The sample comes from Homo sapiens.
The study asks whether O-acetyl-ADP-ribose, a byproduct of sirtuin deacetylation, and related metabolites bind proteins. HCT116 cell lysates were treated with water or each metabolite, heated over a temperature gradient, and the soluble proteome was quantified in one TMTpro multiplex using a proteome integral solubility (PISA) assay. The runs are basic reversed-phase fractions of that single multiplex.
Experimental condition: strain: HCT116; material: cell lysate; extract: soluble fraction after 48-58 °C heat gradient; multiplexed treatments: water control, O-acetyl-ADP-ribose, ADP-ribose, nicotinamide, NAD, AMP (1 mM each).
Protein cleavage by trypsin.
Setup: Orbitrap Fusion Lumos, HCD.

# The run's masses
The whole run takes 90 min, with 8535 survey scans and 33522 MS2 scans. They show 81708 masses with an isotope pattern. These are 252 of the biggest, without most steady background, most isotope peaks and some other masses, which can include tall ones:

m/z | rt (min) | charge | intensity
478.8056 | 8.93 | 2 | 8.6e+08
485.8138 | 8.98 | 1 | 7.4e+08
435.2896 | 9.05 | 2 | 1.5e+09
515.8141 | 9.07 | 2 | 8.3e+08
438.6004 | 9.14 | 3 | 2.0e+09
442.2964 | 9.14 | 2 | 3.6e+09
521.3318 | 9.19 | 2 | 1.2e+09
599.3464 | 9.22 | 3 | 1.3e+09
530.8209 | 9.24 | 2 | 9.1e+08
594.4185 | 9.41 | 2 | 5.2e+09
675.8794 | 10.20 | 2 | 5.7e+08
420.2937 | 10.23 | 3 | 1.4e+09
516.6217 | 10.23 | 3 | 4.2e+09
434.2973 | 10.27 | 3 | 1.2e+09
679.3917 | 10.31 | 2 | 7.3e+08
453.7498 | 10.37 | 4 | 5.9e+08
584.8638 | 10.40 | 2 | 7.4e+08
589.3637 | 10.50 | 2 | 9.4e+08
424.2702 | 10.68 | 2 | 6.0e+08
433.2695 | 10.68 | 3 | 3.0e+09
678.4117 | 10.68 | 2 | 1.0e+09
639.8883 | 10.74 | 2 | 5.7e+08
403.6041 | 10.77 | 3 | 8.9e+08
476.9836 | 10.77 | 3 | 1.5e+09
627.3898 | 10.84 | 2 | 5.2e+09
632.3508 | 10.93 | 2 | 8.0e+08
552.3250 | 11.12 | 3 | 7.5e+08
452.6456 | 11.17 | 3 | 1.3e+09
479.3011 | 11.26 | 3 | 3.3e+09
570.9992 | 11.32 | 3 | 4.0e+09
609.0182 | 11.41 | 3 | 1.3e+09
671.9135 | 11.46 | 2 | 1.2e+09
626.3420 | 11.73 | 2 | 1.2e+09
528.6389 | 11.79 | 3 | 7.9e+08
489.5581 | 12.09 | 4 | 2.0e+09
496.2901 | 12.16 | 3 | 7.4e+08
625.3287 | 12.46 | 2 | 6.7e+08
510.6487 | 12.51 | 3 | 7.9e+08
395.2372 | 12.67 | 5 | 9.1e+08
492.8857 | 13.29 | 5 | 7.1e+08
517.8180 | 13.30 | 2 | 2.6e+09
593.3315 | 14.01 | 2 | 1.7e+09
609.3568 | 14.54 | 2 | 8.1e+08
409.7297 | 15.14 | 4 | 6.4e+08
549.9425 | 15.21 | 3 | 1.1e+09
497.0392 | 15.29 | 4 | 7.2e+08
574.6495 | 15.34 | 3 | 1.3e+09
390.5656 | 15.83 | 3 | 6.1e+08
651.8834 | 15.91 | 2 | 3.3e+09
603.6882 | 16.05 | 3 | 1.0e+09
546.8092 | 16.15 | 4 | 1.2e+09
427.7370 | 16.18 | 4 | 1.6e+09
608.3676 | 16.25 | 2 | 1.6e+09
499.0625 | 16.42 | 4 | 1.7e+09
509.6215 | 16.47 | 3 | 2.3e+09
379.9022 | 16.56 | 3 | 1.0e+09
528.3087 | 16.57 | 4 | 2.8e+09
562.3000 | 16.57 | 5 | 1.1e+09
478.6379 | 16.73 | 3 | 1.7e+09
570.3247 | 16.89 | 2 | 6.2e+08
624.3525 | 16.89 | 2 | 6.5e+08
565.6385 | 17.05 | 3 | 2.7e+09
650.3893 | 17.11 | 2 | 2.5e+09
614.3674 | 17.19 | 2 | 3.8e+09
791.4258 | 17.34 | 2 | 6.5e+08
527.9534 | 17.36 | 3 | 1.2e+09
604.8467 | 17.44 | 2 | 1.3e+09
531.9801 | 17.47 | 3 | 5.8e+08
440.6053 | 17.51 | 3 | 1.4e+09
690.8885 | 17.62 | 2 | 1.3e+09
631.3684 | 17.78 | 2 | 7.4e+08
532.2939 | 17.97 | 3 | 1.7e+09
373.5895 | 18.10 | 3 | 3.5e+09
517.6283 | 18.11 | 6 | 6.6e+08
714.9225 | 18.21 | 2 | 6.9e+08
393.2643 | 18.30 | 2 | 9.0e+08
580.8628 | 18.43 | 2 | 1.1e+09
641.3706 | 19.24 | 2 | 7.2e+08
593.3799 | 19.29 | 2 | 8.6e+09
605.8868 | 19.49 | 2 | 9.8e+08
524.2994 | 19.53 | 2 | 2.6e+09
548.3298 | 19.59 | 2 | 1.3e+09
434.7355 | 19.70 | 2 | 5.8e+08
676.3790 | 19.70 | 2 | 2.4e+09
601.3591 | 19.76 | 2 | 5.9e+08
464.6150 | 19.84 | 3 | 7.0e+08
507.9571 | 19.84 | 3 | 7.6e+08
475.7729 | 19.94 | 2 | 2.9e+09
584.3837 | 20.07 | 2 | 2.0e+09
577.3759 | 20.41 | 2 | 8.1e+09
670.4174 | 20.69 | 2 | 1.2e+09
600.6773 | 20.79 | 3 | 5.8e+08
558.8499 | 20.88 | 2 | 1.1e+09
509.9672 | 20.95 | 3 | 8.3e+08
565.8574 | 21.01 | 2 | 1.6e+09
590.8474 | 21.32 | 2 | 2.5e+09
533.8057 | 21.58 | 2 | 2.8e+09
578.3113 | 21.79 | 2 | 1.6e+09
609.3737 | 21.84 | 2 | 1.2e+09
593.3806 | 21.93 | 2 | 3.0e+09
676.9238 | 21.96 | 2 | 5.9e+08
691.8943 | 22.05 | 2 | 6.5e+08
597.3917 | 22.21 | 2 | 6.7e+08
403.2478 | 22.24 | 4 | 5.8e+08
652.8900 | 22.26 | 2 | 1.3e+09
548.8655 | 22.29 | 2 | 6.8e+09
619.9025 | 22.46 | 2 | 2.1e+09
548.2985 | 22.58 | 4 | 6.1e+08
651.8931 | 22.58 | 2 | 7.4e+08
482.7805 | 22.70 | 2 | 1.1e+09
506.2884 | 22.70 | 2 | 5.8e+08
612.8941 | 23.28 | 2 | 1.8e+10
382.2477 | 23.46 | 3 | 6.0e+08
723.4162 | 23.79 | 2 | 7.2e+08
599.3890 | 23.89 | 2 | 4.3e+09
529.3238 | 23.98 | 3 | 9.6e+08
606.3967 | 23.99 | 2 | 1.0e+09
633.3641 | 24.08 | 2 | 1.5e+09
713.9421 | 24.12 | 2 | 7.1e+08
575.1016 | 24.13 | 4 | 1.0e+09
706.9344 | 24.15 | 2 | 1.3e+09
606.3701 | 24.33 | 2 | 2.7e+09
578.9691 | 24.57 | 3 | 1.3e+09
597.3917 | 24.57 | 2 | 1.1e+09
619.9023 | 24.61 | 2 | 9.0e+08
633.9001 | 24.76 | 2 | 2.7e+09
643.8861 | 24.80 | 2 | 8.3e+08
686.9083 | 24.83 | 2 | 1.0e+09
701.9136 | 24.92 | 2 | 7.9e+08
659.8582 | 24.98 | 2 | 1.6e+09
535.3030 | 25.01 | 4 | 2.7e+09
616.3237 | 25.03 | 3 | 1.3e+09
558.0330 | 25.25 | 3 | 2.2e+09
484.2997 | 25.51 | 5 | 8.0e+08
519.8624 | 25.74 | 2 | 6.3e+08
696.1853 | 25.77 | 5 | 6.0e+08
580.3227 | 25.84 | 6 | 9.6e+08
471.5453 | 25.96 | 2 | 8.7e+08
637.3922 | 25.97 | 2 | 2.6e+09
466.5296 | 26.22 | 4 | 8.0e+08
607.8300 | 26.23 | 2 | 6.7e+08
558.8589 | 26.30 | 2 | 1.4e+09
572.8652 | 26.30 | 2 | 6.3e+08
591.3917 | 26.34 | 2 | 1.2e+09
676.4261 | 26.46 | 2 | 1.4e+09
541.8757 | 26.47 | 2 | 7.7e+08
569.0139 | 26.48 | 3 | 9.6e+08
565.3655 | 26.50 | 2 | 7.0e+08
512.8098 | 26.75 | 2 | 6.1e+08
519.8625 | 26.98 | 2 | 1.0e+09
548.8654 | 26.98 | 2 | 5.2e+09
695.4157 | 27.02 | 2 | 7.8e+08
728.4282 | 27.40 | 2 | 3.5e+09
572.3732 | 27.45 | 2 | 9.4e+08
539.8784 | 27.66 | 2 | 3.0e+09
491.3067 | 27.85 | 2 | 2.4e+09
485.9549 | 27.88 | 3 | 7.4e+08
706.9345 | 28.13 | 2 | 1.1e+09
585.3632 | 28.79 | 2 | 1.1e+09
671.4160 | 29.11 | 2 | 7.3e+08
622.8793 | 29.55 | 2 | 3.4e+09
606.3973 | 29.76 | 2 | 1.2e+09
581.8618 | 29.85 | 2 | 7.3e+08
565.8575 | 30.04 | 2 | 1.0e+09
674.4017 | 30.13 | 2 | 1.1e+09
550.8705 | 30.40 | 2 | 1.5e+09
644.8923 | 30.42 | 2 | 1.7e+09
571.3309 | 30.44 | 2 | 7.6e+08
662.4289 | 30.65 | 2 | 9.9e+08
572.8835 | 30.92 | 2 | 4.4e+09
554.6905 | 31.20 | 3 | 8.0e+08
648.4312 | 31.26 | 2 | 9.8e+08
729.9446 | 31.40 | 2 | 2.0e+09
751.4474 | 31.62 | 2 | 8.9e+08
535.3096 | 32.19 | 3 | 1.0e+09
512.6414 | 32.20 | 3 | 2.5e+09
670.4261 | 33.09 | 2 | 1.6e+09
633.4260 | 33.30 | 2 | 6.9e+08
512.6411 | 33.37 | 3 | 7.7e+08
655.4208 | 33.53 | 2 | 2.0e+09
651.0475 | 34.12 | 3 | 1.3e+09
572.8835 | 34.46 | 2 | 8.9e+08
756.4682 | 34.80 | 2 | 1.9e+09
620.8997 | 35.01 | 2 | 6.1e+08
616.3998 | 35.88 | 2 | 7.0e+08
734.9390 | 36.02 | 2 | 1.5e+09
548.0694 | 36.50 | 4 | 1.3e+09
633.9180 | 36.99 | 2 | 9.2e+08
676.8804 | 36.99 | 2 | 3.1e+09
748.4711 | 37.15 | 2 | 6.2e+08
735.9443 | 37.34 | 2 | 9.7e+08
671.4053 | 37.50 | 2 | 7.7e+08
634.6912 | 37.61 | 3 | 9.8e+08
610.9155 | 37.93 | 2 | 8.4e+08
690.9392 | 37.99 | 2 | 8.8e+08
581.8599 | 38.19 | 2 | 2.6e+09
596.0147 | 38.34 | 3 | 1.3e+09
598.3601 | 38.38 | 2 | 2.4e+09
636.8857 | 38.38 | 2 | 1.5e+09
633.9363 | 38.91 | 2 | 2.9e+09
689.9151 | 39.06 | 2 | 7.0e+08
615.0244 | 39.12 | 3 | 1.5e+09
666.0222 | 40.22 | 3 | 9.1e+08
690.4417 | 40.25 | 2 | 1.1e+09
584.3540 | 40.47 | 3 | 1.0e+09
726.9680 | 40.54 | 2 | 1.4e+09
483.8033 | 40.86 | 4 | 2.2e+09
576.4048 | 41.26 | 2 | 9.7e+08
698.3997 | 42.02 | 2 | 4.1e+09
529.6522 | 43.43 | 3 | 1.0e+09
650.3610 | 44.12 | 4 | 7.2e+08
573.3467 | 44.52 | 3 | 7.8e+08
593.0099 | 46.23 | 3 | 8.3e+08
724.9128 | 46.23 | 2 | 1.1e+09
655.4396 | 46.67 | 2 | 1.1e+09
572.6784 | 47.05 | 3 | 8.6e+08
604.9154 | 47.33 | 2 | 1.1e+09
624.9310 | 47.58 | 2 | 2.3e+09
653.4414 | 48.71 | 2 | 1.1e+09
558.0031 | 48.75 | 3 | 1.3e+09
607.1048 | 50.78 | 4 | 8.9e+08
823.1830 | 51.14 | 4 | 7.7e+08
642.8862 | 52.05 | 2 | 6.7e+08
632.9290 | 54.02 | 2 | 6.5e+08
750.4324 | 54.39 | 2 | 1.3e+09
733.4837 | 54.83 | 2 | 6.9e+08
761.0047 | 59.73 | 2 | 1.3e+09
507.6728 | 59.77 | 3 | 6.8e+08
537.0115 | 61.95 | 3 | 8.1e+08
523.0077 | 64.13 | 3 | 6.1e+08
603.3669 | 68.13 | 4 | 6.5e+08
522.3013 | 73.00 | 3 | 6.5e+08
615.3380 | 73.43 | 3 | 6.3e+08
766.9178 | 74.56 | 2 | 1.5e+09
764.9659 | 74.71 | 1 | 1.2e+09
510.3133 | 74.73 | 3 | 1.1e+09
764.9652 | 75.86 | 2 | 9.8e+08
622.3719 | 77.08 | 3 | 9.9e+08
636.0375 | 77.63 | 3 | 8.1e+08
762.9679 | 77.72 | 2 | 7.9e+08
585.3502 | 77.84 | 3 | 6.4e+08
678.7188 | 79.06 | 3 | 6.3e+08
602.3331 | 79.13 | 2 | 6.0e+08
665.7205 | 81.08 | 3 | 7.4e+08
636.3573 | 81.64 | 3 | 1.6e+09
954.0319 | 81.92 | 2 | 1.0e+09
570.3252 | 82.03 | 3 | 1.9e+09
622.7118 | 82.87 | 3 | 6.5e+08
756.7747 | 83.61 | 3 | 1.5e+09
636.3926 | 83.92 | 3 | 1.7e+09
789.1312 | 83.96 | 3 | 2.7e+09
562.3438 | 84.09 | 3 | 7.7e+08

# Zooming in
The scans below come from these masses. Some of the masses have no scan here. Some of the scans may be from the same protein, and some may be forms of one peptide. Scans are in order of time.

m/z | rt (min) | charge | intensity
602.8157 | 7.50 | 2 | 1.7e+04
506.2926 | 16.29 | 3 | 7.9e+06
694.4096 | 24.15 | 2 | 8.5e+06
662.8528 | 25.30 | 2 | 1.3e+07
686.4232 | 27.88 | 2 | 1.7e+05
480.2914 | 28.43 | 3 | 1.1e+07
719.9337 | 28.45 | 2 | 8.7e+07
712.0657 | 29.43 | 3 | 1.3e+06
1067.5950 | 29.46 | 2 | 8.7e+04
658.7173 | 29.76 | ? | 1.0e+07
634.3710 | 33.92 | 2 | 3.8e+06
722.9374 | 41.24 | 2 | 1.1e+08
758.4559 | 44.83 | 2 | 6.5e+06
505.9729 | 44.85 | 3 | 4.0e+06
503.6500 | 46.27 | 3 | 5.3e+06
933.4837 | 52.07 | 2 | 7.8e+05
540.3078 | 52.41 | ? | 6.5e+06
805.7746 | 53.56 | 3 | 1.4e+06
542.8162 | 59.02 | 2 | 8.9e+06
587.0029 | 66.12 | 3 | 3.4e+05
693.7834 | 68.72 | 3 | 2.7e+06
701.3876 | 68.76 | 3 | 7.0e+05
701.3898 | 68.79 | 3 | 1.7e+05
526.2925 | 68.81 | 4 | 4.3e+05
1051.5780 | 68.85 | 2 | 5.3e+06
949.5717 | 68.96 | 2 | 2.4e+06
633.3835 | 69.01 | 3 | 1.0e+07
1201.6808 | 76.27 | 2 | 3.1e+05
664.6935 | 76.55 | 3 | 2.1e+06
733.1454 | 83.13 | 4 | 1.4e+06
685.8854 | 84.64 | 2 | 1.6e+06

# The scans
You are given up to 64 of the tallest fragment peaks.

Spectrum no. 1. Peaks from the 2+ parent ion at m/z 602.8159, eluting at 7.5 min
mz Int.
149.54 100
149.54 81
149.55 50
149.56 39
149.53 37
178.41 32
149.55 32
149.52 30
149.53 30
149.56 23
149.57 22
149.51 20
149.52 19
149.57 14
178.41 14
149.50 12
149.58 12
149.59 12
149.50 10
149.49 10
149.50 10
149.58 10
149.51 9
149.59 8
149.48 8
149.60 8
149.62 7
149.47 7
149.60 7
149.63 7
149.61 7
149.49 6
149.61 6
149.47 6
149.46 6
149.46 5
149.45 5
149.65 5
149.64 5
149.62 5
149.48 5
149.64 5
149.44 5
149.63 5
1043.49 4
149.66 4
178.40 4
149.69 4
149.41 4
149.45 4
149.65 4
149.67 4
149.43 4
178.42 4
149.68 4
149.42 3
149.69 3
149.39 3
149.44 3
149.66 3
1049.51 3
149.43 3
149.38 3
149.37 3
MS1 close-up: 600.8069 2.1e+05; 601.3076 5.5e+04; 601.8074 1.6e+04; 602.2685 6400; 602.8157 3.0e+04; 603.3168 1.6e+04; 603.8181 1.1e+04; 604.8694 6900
Ions assigned: none
Top candidate: no peptide assigned

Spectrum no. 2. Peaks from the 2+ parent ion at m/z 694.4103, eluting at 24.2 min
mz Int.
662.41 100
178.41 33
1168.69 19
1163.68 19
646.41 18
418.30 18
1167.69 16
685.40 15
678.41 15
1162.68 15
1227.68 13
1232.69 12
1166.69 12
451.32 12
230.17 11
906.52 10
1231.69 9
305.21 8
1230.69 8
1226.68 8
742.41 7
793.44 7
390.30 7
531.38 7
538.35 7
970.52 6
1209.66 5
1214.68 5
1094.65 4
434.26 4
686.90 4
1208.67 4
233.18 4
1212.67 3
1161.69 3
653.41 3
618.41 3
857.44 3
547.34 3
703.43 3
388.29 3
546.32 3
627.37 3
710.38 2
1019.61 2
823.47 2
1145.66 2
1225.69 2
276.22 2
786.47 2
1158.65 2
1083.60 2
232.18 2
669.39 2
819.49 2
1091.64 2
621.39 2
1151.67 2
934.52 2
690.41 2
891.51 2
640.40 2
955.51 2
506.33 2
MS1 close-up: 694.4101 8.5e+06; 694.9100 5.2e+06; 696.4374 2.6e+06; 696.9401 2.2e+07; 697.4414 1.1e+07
Ions assigned:
intact tag	305.21
a1	390.30
b1	418.30
y1	451.32
b2	531.38
y2	538.35
a3	618.41
y3-CH4SO	621.39
b3	646.41
prec-CH4SO 2+	662.41
y4-CH4SO	678.41
prec-H2O 2+	685.40
b4	703.43
y4	742.41
b5-CH4SO	786.47
y5-CH4SO	793.44
y5	857.44
y6-CH4SO	906.52
y6	970.52
Top candidate: [TMTpro]-LLDGM[Oxidation]SK[TMTpro]
ID confidence: confident
Source protein: ATR-interacting protein (ATRIP, Q8WXE1)

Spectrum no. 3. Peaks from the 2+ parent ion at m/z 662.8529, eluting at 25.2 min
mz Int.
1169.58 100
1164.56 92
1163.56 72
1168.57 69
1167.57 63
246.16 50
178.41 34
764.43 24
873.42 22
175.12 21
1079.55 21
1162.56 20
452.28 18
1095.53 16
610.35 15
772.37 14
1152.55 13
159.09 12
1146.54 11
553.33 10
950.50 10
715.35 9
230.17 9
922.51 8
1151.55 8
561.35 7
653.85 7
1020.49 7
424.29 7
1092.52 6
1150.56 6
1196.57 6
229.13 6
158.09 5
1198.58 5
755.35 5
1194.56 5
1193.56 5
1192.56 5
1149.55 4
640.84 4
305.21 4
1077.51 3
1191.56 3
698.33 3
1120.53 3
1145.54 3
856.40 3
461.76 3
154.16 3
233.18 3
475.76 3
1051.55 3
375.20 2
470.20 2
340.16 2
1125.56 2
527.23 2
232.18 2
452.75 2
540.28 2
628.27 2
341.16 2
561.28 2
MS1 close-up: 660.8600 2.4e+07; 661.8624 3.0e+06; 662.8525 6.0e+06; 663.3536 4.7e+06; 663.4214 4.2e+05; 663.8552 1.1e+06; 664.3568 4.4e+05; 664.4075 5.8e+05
Ions assigned:
y1-NH3	158.09
imm. W	159.09
y1	175.12
y2-NH3	229.13
y2	246.16
intact tag	305.21
internal PGW	341.16
y3	375.20
a1	424.29
b1	452.28
internal PGWE	470.20
b2	553.33
y4	561.28
b3	610.35
prec-H2O 2+	653.85
y6-NH3	698.33
y6	715.35
y7-NH3	755.35
b5	764.43
y7	772.37
y8-NH3	856.40
y8	873.42
a6	922.51
b6	950.50
a7	1051.55
b7	1079.55
Top candidate: [TMTpro]-FTGPGWEAR
ID confidence: confident
Source protein: Transcription factor p65 (RELA, Q04206)

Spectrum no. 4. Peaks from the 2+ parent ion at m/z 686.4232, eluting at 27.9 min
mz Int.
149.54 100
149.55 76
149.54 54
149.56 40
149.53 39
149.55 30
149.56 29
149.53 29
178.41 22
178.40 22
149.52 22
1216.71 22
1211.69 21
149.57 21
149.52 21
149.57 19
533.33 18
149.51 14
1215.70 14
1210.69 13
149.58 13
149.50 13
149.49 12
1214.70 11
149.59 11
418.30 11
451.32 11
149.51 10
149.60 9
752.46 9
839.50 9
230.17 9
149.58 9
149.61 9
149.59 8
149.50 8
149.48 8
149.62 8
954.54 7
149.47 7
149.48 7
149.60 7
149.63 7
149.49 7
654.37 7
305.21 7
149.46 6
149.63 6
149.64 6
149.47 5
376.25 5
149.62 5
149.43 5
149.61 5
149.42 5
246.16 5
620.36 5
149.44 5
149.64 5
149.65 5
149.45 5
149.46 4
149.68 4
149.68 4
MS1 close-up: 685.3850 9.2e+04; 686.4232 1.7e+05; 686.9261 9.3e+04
Ions assigned:
intact tag	305.21
b1	418.30
y1	451.32
b2	533.33
y6	954.54
Top candidate: [TMTpro]-LDTSSLK[TMTpro]
ID confidence: probable
Source protein: Rho guanine nucleotide exchange factor 12 (ARHGEF12, Q9NZN5)

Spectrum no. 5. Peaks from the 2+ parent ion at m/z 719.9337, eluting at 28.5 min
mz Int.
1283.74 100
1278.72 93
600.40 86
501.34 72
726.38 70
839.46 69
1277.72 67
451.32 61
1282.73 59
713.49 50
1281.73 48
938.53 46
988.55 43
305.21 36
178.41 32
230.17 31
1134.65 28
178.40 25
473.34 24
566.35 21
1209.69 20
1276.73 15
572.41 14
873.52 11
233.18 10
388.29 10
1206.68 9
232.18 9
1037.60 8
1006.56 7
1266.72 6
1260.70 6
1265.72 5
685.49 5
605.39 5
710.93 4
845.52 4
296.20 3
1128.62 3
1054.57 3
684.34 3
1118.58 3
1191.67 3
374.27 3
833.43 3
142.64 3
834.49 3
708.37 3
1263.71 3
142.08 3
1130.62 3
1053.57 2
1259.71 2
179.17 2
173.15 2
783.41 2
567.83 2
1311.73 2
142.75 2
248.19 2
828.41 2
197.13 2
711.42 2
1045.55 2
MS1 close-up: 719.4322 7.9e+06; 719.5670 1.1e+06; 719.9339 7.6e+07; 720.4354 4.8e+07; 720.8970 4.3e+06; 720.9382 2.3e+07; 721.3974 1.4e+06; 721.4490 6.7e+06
Ions assigned:
intact tag	305.21
a1	374.27
y1	451.32
a2	473.34
b2	501.34
y2	566.35
a3	572.41
b3	600.40
a4	685.49
y3-H2O	708.37
prec-H2O 2+	710.93
prec-NH3 2+	711.42
b4	713.49
y3	726.38
y4	839.46
a5	845.52
b5	873.52
y5	938.53
b6	988.55
y6	1037.60
Top candidate: [TMTpro]-PVVIC[Carbamidomethyl]DK[TMTpro]
ID confidence: confident
Source protein: Glutamine--fructose-6-phosphate aminotransferase [isomerizing] 1 (GFPT1, Q06210)

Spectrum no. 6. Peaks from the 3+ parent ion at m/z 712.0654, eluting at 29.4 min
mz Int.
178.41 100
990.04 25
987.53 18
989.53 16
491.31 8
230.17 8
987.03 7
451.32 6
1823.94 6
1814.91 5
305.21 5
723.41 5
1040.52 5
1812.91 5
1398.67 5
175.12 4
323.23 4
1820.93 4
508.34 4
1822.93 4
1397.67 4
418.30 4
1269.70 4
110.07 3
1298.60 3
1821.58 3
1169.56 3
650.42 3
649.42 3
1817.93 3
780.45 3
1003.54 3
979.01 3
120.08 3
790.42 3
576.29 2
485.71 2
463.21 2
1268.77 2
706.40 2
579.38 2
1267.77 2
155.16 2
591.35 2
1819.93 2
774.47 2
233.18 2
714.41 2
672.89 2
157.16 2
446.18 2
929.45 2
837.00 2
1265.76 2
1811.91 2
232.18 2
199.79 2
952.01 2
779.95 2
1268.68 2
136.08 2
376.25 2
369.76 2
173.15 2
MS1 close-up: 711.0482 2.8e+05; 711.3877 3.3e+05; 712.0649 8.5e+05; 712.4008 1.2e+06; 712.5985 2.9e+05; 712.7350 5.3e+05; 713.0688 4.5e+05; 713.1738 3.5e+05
Ions assigned:
imm. Y	136.08
y1	175.12
intact tag	305.21
y3-NH3	446.18
y3	463.21
y4	576.29
b5 2+	591.35
b6 2+	672.89
prec-NH3 3+	706.40
b7-H2O 2+	714.41
b7 2+	723.41
b8 2+	779.95
b8 2+ isotope	780.45
y6	790.42
y8	1040.52
y9	1169.56
y10	1298.60
y11	1397.67
y11 isotope	1398.67
Top candidate: [TMTpro]-K[TMTpro]VEESYTILC[Carbamidomethyl]QR
ID confidence: probable
Source protein: Rho guanine nucleotide exchange factor 12 (ARHGEF12, Q9NZN5)

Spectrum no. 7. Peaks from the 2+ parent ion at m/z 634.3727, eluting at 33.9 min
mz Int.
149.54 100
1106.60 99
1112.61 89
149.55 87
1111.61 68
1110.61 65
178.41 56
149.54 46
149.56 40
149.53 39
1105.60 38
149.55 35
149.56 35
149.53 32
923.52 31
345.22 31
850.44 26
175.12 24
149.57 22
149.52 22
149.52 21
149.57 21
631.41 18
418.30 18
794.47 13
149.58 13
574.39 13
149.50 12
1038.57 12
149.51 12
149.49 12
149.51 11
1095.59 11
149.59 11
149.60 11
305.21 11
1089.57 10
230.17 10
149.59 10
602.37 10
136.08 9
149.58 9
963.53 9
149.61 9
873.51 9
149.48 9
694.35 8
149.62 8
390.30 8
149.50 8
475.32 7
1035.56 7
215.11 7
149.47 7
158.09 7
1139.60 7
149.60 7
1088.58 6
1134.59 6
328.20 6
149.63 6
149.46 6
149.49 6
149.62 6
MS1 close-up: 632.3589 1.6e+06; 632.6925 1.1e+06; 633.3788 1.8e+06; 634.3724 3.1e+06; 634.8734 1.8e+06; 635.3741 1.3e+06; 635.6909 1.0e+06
Ions assigned:
imm. Y	136.08
y1-NH3	158.09
y1	175.12
y2-NH3	215.11
intact tag	305.21
y3-NH3	328.20
y3	345.22
a1	390.30
b1	418.30
b2	475.32
b3	574.39
b4	631.41
y6	694.35
b5	794.47
y8	850.44
b6	923.52
Top candidate: [TMTpro]-LGVGYELGR
ID confidence: confident
Source protein: 5-hydroxymethyl-dUMP N-hydrolase (DNPH1, O43598)

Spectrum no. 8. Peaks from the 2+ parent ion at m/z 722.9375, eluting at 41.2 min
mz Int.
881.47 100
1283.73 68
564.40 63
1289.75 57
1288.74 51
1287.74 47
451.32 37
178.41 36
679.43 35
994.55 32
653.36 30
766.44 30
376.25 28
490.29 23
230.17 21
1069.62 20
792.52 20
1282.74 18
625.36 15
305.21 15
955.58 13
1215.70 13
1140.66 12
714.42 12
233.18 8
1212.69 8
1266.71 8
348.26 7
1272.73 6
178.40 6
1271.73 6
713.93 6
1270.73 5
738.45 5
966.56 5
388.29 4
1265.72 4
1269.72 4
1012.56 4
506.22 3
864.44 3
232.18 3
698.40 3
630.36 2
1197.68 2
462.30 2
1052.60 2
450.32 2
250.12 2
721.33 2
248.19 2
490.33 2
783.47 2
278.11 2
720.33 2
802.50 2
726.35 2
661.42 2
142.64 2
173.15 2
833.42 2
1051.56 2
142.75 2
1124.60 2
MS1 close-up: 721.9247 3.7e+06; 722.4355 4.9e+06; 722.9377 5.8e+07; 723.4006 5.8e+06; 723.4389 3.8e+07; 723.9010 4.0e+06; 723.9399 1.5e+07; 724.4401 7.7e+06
Ions assigned:
internal NY-CO	250.12
internal NY	278.11
intact tag	305.21
a1	348.26
b1	376.25
y1	451.32
a2	462.30
b2	490.29
internal NYLD	506.22
y2	564.40
a3	625.36
b3	653.36
y3-H2O	661.42
y3	679.43
prec-H2O 2+	713.93
prec-NH3 2+	714.42
a4	738.45
b4	766.44
y4	792.52
b5-NH3	864.44
b5	881.47
y5	955.58
a6	966.56
b6	994.55
y6-NH3	1052.60
y6	1069.62
Top candidate: [TMTpro]-ANYLDIK[TMTpro]
ID confidence: confident
Source protein: S-phase kinase-associated protein 1 (SKP1, P63208)

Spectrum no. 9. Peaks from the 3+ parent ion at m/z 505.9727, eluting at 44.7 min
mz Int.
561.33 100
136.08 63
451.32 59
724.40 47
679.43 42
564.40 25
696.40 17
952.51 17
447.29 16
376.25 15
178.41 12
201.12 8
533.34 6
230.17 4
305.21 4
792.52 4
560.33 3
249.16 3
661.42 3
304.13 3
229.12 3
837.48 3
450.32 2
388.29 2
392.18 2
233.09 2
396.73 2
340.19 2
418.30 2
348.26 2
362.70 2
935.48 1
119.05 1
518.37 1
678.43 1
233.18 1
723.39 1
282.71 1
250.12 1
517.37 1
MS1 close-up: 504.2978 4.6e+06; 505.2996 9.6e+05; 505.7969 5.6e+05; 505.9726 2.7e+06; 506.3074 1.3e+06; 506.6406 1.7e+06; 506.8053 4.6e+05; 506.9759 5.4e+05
Compared with scan 8, this peptide measures about 71.04 Da heavier. Recurring here: that scan's b1, y1, y2, y3 and y4. Shifted by that mass: scan 8's b2 to 561.33 (b3 here), b3 to 724.40 (b4 here), b4 to 837.48 (b5 here), b5 to 952.51 (b6 here).
Ions assigned:
imm. Y	136.08
internal LD-CO	201.12
internal LD	229.12
y2 2+	282.71
intact tag	305.21
a1	348.26
b1	376.25
internal YLD	392.18
b2	447.29
y1	451.32
a3	533.34
b3	561.33
y2	564.40
y3-H2O	661.42
y3	679.43
a4	696.40
b4	724.40
y4	792.52
b5	837.48
b6-NH3	935.48
b6	952.51
Top candidate: [TMTpro]-AANYLDIK[TMTpro]
ID confidence: confident
Source protein: S-phase kinase-associated protein 1 (SKP1, P63208)

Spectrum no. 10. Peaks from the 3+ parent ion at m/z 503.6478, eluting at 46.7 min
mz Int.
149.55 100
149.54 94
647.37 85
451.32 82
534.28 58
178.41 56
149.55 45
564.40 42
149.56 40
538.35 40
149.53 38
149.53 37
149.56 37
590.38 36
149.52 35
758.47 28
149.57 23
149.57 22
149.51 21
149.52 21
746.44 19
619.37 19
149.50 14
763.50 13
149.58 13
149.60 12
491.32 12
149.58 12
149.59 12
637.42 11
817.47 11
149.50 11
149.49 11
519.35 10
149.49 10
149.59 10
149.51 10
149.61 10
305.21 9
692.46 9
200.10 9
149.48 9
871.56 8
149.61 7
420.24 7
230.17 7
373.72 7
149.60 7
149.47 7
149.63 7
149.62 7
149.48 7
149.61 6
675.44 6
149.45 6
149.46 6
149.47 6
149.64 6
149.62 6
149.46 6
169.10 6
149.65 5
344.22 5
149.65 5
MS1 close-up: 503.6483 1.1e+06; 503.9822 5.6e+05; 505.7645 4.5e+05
Ions assigned:
intact tag	305.21
b1	420.24
y1	451.32
b2	534.28
y2	564.40
a3	619.37
b3	647.37
y3-NH3	675.44
y3	692.46
b4	746.44
y4	763.50
b5	817.47
Top candidate: [TMTpro]-DNIVAQLK[TMTpro]
ID confidence: confident
Source protein: Interferon regulatory factor 6 (IRF6, O14896)
Probably co-isolated: [TMTpro]-TIAPALVSK[TMTpro], 3+, precursor 503.33. Ions: b2 519.35, y2 538.35, b3 590.38, y3 637.42, b5 758.47, b6 871.56

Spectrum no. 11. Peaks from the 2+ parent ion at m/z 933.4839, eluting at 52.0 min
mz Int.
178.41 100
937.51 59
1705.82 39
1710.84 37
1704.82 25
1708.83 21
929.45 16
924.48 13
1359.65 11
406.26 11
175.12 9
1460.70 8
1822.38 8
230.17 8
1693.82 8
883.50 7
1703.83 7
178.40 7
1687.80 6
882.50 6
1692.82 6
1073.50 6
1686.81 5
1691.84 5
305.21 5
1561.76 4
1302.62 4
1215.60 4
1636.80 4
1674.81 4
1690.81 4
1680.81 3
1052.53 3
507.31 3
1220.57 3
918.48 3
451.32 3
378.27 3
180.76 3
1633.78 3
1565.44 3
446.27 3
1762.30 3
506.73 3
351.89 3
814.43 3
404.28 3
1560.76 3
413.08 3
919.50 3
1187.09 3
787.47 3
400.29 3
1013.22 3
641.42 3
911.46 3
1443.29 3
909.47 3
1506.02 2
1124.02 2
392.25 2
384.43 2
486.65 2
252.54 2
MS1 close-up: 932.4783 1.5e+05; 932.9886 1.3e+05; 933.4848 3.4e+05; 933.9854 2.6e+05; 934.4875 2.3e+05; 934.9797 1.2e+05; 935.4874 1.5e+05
Ions assigned:
y1	175.12
intact tag	305.21
a1	378.27
b1	406.26
y4	446.27
b2	507.31
b5	814.43
y9-H2O	919.50
prec-H2O 2+	924.48
b6	929.45
y9	937.51
y10	1052.53
b8	1073.50
y11	1215.60
b9	1220.57
y12	1302.62
y13	1359.65
y14	1460.70
b13-H2O	1560.76
b13-H2O isotope	1561.76
b14	1691.84
Top candidate: [TMTpro]-TTGSYDGSFSLSALR
ID confidence: confident
Source protein: ATR-interacting protein (ATRIP, Q8WXE1)

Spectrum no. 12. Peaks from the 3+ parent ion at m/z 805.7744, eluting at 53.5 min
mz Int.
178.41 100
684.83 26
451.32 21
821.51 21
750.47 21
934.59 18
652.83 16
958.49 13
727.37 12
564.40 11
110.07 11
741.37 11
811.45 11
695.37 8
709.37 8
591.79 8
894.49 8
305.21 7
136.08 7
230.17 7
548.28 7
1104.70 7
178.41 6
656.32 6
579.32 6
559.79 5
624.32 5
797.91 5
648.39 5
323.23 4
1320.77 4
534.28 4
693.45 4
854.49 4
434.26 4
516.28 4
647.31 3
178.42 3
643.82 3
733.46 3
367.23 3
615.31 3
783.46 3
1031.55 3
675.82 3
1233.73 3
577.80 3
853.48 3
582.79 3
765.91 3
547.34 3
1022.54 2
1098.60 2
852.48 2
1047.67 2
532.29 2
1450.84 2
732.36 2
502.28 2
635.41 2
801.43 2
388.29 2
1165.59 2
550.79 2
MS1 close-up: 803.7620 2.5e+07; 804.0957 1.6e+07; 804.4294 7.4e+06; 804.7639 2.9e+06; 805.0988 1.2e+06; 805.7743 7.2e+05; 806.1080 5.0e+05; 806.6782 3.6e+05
Ions assigned:
imm. H	110.07
imm. Y	136.08
intact tag	305.21
b1	434.26
y1	451.32
b2	547.34
b6 2+	548.28
y2	564.40
b7-H2O 2+	582.79
b7 2+	591.79
b8-H2O 2+	647.31
b3	648.39
b8 2+	656.32
b9-H2O 2+	675.82
b9 2+	684.83
y3	693.45
b10-H2O 2+	732.36
b10 2+	741.37
y4	750.47
a4	783.46
b11 2+	797.91
b4	811.45
y5	821.51
b5-CH4SO	894.49
y6	934.59
b5	958.49
b6-CH4SO	1031.55
y7	1047.67
y8	1104.70
y9	1233.73
y10	1320.77
Top candidate: [TMTpro]-EITYM[Oxidation]HSEGILAGELK[TMTpro]
ID confidence: confident
Source protein: Glutamine--fructose-6-phosphate aminotransferase [isomerizing] 1 (GFPT1, Q06210) (or a close relative)

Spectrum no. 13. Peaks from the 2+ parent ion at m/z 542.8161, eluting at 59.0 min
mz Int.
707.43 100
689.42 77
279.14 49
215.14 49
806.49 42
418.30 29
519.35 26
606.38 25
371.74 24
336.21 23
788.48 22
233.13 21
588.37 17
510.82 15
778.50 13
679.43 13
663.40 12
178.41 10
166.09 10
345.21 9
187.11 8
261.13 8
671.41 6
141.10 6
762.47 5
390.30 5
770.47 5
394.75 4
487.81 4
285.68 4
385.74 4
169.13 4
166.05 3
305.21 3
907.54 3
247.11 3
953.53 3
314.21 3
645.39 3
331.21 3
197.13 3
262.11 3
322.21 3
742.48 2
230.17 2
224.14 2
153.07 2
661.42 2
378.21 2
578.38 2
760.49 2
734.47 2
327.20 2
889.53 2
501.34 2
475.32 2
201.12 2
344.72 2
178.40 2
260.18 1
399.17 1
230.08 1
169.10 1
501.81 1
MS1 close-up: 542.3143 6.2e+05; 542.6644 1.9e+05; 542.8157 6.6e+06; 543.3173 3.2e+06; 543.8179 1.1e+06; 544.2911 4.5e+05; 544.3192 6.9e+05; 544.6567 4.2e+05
Ions assigned:
internal TV	201.12
y2-CH4SO	215.14
internal VM[Oxidation]	247.11
y2-H2O	261.13
y2	279.14
intact tag	305.21
y3-CH4SO	314.21
y3	378.21
a1	390.30
b1	418.30
b2-H2O	501.34
prec-CH4SO 2+	510.82
b2	519.35
a3	578.38
b3-H2O	588.37
b3	606.38
a4	679.43
b4-H2O	689.42
b4	707.43
a5	778.50
b5-H2O	788.48
b5	806.49
b6-CH4SO	889.53
b6	953.53
Top candidate: [TMTpro]-LTSTVM[Oxidation]L
ID confidence: possible
Competing matches: [TMTpro]-ITSTVM[Oxidation]L [possible]
Leucine and isoleucine cannot be told apart here.
Source protein: F-actin-capping protein subunit beta (CAPZB, P47756) (or a close relative)

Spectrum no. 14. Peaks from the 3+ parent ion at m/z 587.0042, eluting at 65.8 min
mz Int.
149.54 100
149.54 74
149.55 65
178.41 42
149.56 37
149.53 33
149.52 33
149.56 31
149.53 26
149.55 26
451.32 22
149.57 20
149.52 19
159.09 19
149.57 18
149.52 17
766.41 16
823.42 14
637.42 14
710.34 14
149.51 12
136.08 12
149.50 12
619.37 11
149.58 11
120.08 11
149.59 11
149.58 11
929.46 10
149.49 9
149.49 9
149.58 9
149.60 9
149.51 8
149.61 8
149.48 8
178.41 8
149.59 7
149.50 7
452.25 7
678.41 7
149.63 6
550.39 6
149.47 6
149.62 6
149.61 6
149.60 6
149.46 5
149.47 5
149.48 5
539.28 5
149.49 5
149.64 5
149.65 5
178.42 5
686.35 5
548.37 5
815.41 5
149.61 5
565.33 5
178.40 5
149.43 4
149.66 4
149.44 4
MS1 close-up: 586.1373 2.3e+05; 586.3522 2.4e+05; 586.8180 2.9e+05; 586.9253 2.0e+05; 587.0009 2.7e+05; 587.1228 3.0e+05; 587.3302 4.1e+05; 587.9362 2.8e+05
Ions assigned:
imm. W	159.09
y1	451.32
y2	550.39
y3	637.42
b3	710.34
b4	823.42
Top candidate: [TMTpro]-EM[Oxidation]EIWLSVK[TMTpro]
ID confidence: probable
Source protein: V-set and immunoglobulin domain-containing protein 10 (VSIG10, Q8N0Z9)

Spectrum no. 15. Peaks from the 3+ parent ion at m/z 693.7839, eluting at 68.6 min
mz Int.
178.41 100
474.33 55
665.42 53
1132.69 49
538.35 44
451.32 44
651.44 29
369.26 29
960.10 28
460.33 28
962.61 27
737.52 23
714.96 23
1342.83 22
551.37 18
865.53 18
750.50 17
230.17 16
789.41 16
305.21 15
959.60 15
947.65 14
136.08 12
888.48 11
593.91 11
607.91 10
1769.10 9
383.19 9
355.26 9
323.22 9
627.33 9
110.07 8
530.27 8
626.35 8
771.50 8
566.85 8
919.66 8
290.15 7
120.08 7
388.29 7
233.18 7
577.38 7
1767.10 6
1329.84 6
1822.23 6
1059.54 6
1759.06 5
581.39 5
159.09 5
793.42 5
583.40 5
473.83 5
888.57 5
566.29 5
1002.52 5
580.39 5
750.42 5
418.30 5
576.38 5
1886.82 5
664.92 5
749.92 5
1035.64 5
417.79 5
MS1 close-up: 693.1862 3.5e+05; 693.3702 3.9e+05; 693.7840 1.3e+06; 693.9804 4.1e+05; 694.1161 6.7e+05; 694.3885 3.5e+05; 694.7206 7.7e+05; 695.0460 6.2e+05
Ions assigned:
intact tag	305.21
b1 2+	369.26
internal PGID	383.19
b2 2+	417.79
y1	451.32
b3 2+	474.33
y2	538.35
b5 2+	551.37
y8 2+	566.85
b6 2+	607.91
y3	651.44
b7 2+	665.42
b8 2+	714.96
b1	737.52
y4	750.50
b9 2+	771.50
y5	865.53
a3	919.66
b3	947.65
y7	1035.64
y8	1132.69
b7	1329.84
y10	1342.83
Top candidate: [TMTpro]-K[TMTpro]PIPGIDVLSK[TMTpro]
ID confidence: confident
Source protein: Tyrosine-protein phosphatase non-receptor type 13 (PTPN13, Q12923)

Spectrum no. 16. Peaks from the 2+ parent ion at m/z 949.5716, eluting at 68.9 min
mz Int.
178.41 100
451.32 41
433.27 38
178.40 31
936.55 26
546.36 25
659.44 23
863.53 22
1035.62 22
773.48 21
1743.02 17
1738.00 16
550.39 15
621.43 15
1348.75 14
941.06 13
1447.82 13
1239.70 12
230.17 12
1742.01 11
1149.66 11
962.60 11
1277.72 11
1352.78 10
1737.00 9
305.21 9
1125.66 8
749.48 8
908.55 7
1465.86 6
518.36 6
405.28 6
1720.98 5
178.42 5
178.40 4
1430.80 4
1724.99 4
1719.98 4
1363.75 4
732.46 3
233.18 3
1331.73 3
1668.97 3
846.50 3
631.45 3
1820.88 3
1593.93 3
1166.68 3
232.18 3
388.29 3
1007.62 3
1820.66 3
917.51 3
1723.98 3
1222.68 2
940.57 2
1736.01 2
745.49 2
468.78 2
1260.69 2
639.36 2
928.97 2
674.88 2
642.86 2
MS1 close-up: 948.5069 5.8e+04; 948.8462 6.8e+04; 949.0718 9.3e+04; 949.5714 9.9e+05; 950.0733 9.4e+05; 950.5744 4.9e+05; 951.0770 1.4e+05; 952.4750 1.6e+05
Ions assigned:
intact tag	305.21
a1	405.28
b1	433.27
y1	451.32
a2	518.36
b2	546.36
y2	550.39
y3	621.43
a3	631.45
b3	659.44
y4-NH3	732.46
a4	745.49
y4	749.48
b4	773.48
y5-NH3	846.50
y5	863.53
a5	908.55
b5	936.55
prec-H2O 2+	940.57
prec-NH3 2+	941.06
y6	962.60
a6	1007.62
b6	1035.62
y7	1125.66
b7	1149.66
y8-NH3	1222.68
y8	1239.70
b8-NH3	1260.69
b8	1277.72
b9-NH3	1331.73
b9	1348.75
y9	1352.78
b10-NH3	1430.80
b10	1447.82
y10	1465.86
Top candidate: [TMTpro]-QILNYVNQAVK[TMTpro]
ID confidence: confident
Source protein: Rho guanine nucleotide exchange factor 12 (ARHGEF12, Q9NZN5)

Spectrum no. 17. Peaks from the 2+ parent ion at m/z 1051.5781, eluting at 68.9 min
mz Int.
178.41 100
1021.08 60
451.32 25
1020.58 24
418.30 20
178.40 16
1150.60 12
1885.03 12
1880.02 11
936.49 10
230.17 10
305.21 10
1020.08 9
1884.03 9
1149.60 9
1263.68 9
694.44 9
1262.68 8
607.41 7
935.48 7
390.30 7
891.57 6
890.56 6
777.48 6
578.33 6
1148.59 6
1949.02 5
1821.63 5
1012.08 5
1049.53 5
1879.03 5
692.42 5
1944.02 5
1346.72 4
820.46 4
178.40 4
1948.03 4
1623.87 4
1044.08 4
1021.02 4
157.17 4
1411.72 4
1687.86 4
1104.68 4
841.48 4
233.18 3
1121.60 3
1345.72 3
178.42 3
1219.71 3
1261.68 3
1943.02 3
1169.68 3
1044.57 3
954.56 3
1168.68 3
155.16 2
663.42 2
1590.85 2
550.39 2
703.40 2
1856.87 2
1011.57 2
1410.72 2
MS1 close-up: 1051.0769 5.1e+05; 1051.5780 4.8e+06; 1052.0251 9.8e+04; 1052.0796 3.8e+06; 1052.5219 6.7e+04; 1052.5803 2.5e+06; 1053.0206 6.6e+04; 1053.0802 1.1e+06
Ions assigned:
intact tag	305.21
a1	390.30
b1	418.30
y1	451.32
y2	550.39
b2	578.33
y3	607.41
a3	663.42
y4	694.44
y5-CH4SO	777.48
b4	820.46
y5	841.48
y6-CH4SO	890.56
y6-CH4SO isotope	891.57
b5	935.48
y6	954.56
b6	1049.53
b7	1148.59
b8	1261.68
Top candidate: [TMTpro]-IC[Carbamidomethyl]LEDNVLM[Oxidation]SGVK[TMTpro]
ID confidence: confident
Source protein: Protein FAM3C (FAM3C, Q92520)

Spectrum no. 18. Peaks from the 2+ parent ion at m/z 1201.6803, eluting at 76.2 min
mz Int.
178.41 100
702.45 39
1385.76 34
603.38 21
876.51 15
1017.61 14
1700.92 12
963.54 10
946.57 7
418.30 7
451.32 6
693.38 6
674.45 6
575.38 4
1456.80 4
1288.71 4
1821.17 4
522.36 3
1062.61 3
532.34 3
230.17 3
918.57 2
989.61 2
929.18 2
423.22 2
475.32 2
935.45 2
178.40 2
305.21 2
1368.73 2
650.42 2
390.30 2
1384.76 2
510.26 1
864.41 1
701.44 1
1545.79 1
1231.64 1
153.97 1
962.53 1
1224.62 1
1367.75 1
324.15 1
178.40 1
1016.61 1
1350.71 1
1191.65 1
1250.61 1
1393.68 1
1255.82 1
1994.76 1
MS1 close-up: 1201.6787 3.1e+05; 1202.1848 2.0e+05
Ions assigned:
intact tag	305.21
internal PPE	324.15
a1	390.30
b1	418.30
internal PPEV	423.22
y1	451.32
b2	475.32
internal PPEVS	510.26
y2	522.36
b3	532.34
a4	575.38
b4	603.38
y3	650.42
a5	674.45
y10 2+	693.38
b5	702.45
y5	876.51
a7	918.57
b7	946.57
y6	963.54
a8	989.61
b8	1017.61
y7	1062.61
y8	1191.65
y9	1288.71
y10-H2O	1367.75
y10-NH3	1368.73
y10	1385.76
y11	1456.80
y13	1700.92
Top candidate: [TMTpro]-LGGAVPFAPPEVSPEQAK[TMTpro]
ID confidence: confident
Source protein: Uncharacterized protein FLJ45252 (Q6ZSR9)

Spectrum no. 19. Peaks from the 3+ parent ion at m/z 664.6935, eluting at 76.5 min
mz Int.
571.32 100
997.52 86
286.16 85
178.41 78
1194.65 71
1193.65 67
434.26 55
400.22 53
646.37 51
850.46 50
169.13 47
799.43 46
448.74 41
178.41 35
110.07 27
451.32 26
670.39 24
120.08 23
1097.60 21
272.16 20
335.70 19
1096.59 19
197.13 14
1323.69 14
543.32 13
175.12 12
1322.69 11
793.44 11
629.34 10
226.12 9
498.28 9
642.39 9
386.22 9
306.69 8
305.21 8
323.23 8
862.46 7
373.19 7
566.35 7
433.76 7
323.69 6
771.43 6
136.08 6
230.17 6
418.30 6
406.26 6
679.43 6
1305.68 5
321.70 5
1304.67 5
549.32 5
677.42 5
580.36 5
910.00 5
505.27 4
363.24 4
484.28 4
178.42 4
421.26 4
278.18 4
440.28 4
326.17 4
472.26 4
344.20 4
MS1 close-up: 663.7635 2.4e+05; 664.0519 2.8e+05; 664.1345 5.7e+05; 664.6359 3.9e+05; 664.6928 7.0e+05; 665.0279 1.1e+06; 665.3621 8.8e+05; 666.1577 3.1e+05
Ions assigned:
imm. H	110.07
imm. F	120.08
internal PV-CO	169.13
y1	175.12
internal PV	197.13
internal PQ	226.12
b2 2+	286.16
intact tag	305.21
y5 2+	323.69
internal VEP	326.17
b3 2+	335.70
internal PVF	344.20
internal FPQ	373.19
b4 2+	400.22
a1	406.26
y3	421.26
b1	434.26
b5 2+	448.74
internal PQFV	472.26
b6 2+	498.28
a2	543.32
y4	549.32
b2	571.32
y5-NH3	629.34
a3	642.39
y5	646.37
b3	670.39
a4	771.43
y6	793.44
b4	799.43
y7	850.46
y8	997.52
y9	1096.59
y9 isotope	1097.60
y10	1193.65
y10 isotope	1194.65
y11-H2O	1304.67
y11-H2O isotope	1305.68
y11	1322.69
y11 isotope	1323.69
Top candidate: [TMTpro]-EHVEPVFGFPQFVR
ID confidence: confident
Source protein: Ribonuclease H2 subunit A (RNASEH2A, O75792)

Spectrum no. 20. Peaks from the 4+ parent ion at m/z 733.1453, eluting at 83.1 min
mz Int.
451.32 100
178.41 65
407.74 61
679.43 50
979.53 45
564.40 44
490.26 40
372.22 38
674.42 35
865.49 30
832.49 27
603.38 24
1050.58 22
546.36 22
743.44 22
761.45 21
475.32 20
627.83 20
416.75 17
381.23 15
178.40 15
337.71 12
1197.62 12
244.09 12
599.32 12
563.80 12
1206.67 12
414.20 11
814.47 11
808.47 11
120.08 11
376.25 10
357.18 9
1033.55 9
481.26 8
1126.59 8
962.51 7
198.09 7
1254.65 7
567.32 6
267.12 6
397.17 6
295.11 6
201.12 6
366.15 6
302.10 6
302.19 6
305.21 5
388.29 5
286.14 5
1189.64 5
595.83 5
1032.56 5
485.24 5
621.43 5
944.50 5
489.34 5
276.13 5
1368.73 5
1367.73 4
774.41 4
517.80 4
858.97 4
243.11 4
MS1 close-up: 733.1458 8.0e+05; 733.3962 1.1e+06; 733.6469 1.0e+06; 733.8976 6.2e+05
Ions assigned:
imm. F	120.08
internal ANG	243.11
internal QD	244.09
internal M[Oxidation]F-CO	267.12
internal FAG	276.13
internal DLG	286.14
internal M[Oxidation]F	295.11
internal GED	302.10
intact tag	305.21
internal LQD	357.18
internal AM[Oxidation]F	366.15
b1	376.25
internal GLQD	414.20
y1	451.32
b2	475.32
b3	546.36
y2	564.40
b4	603.38
b5	674.42
y3	679.43
b6-H2O	743.44
b6	761.45
y4	808.47
b7-H2O	814.47
b7	832.49
y5	865.49
y6-NH3	962.51
b8	979.53
y7-H2O	1032.56
y7-NH3	1033.55
y7	1050.58
b9	1126.59
y9-NH3	1189.64
b10	1197.62
y9	1206.67
b11	1254.65
b12	1367.73
b12 isotope	1368.73
Top candidate: [TMTpro]-AVAGASAM[Oxidation]FAGLQDLGVANGEDLK[TMTpro]
ID confidence: confident
Source protein: Isoform 2 of Negative elongation factor B (NELFB, Q8WX92-2)

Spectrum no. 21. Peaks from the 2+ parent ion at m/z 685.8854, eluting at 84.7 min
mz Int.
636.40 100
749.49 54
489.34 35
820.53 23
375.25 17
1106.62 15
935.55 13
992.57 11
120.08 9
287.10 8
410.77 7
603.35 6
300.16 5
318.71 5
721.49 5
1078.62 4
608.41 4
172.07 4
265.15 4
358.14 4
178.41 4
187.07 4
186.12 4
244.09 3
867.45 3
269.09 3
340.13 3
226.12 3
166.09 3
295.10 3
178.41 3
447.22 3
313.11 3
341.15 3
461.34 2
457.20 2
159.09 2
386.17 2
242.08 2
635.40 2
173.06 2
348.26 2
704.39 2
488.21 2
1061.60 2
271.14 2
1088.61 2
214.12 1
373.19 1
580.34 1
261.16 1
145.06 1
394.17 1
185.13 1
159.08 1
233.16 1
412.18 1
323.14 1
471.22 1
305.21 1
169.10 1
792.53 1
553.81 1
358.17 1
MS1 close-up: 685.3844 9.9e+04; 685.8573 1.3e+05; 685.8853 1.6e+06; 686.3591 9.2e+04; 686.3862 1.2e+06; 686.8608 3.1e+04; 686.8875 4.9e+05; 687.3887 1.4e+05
Ions assigned:
imm. F	120.08
internal DG-CO	145.06
internal AD-CO	159.08
y1	166.09
internal GN	172.07
internal DG	173.06
internal LA	185.13
internal NV-CO	186.12
internal AD	187.07
internal NV	214.12
internal IF-CO	233.16
internal ADG	244.09
internal IF	261.16
y2	265.15
internal GNV	271.14
internal DGN	287.10
internal LAD	300.16
intact tag	305.21
a1	348.26
internal ADGN	358.14
internal DGNV	386.17
internal FLAD	447.22
a2	461.34
b2	489.34
a3	608.41
b3	636.40
a4	721.49
b4	749.49
a5	792.53
b5	820.53
b6	935.55
b7	992.57
a8	1078.62
b8-H2O	1088.61
b8	1106.62
Top candidate: [TMTpro]-AIFLADGNVF
ID confidence: confident
Source protein: Coronin-1C (CORO1C, Q9ULV4)

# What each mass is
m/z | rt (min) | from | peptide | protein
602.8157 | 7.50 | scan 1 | no label | -
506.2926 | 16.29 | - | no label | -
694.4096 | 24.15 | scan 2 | [TMTpro]-LLDGM[Oxidation]SK[TMTpro] | ATRIP
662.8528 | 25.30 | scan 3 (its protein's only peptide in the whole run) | [TMTpro]-FTGPGWEAR | RELA (rests on one peptide)
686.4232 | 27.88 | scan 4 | [TMTpro]-LDTSSLK[TMTpro] | ARHGEF12
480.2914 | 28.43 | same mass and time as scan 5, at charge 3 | [TMTpro]-PVVIC[Carbamidomethyl]DK[TMTpro] | GFPT1
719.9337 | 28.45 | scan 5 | [TMTpro]-PVVIC[Carbamidomethyl]DK[TMTpro] | GFPT1
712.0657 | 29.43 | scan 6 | [TMTpro]-K[TMTpro]VEESYTILC[Carbamidomethyl]QR | ARHGEF12
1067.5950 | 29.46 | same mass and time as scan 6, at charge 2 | [TMTpro]-K[TMTpro]VEESYTILC[Carbamidomethyl]QR | ARHGEF12
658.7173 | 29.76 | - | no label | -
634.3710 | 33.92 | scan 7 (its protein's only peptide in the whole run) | [TMTpro]-LGVGYELGR | DNPH1 (rests on one peptide)
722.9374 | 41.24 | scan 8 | [TMTpro]-ANYLDIK[TMTpro] | SKP1
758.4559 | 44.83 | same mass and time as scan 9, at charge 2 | [TMTpro]-AANYLDIK[TMTpro] | SKP1
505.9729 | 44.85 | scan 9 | [TMTpro]-AANYLDIK[TMTpro] | SKP1
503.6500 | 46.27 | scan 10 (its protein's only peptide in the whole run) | [TMTpro]-DNIVAQLK[TMTpro] | IRF6 (rests on one peptide)
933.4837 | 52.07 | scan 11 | [TMTpro]-TTGSYDGSFSLSALR | ATRIP
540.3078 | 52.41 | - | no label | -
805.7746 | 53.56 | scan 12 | [TMTpro]-EITYM[Oxidation]HSEGILAGELK[TMTpro] | GFPT1 (or a close relative)
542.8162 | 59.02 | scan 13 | [TMTpro]-LTSTVM[Oxidation]L (I or L uncertain) | CAPZB (or a close relative)
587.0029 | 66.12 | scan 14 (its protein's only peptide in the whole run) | [TMTpro]-EM[Oxidation]EIWLSVK[TMTpro] | VSIG10 (rests on one peptide)
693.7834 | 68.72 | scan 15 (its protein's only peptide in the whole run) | [TMTpro]-K[TMTpro]PIPGIDVLSK[TMTpro] | PTPN13 (rests on one peptide)
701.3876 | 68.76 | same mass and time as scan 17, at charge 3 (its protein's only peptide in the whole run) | [TMTpro]-IC[Carbamidomethyl]LEDNVLM[Oxidation]SGVK[TMTpro] | FAM3C (rests on one peptide)
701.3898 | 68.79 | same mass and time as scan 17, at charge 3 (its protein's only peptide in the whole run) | [TMTpro]-IC[Carbamidomethyl]LEDNVLM[Oxidation]SGVK[TMTpro] | FAM3C (rests on one peptide)
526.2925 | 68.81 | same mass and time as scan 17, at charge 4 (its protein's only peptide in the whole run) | [TMTpro]-IC[Carbamidomethyl]LEDNVLM[Oxidation]SGVK[TMTpro] | FAM3C (rests on one peptide)
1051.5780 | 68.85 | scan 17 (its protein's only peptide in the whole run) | [TMTpro]-IC[Carbamidomethyl]LEDNVLM[Oxidation]SGVK[TMTpro] | FAM3C (rests on one peptide)
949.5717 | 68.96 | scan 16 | [TMTpro]-QILNYVNQAVK[TMTpro] | ARHGEF12
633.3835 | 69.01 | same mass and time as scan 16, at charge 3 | [TMTpro]-QILNYVNQAVK[TMTpro] | ARHGEF12
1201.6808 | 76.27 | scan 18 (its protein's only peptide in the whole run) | [TMTpro]-LGGAVPFAPPEVSPEQAK[TMTpro] | Uncharacterized protein FLJ45252 (Q6ZSR9) (rests on one peptide)
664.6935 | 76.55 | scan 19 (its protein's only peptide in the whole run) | [TMTpro]-EHVEPVFGFPQFVR | RNASEH2A (rests on one peptide)
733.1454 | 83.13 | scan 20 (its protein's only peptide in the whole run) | [TMTpro]-AVAGASAM[Oxidation]FAGLQDLGVANGEDLK[TMTpro] | NELFB (rests on one peptide)
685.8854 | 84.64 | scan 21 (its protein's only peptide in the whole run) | [TMTpro]-AIFLADGNVF | CORO1C (rests on one peptide)

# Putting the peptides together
- Scans 2 and 11: 2 peptides of ATR-interacting protein (ATRIP, Q8WXE1). These scans cover residues 90-96 and 362-376 of its 791 residues.
- Scans 4, 6 and 16: 3 peptides of Rho guanine nucleotide exchange factor 12 (ARHGEF12, Q9NZN5). These scans cover residues 969-979, 994-1000 and 1519-1530 of its 1544 residues.
- Scans 5 and 12: 2 peptides of Glutamine--fructose-6-phosphate aminotransferase [isomerizing] 1 (GFPT1, Q06210). These scans cover residues 579-594 and 634-640 of its 699 residues. 1 of the peptides could also come from a close relative.
- Scans 8 and 9: 2 peptides of S-phase kinase-associated protein 1 (SKP1, P63208). These scans cover residues 106-113 of its 163 residues.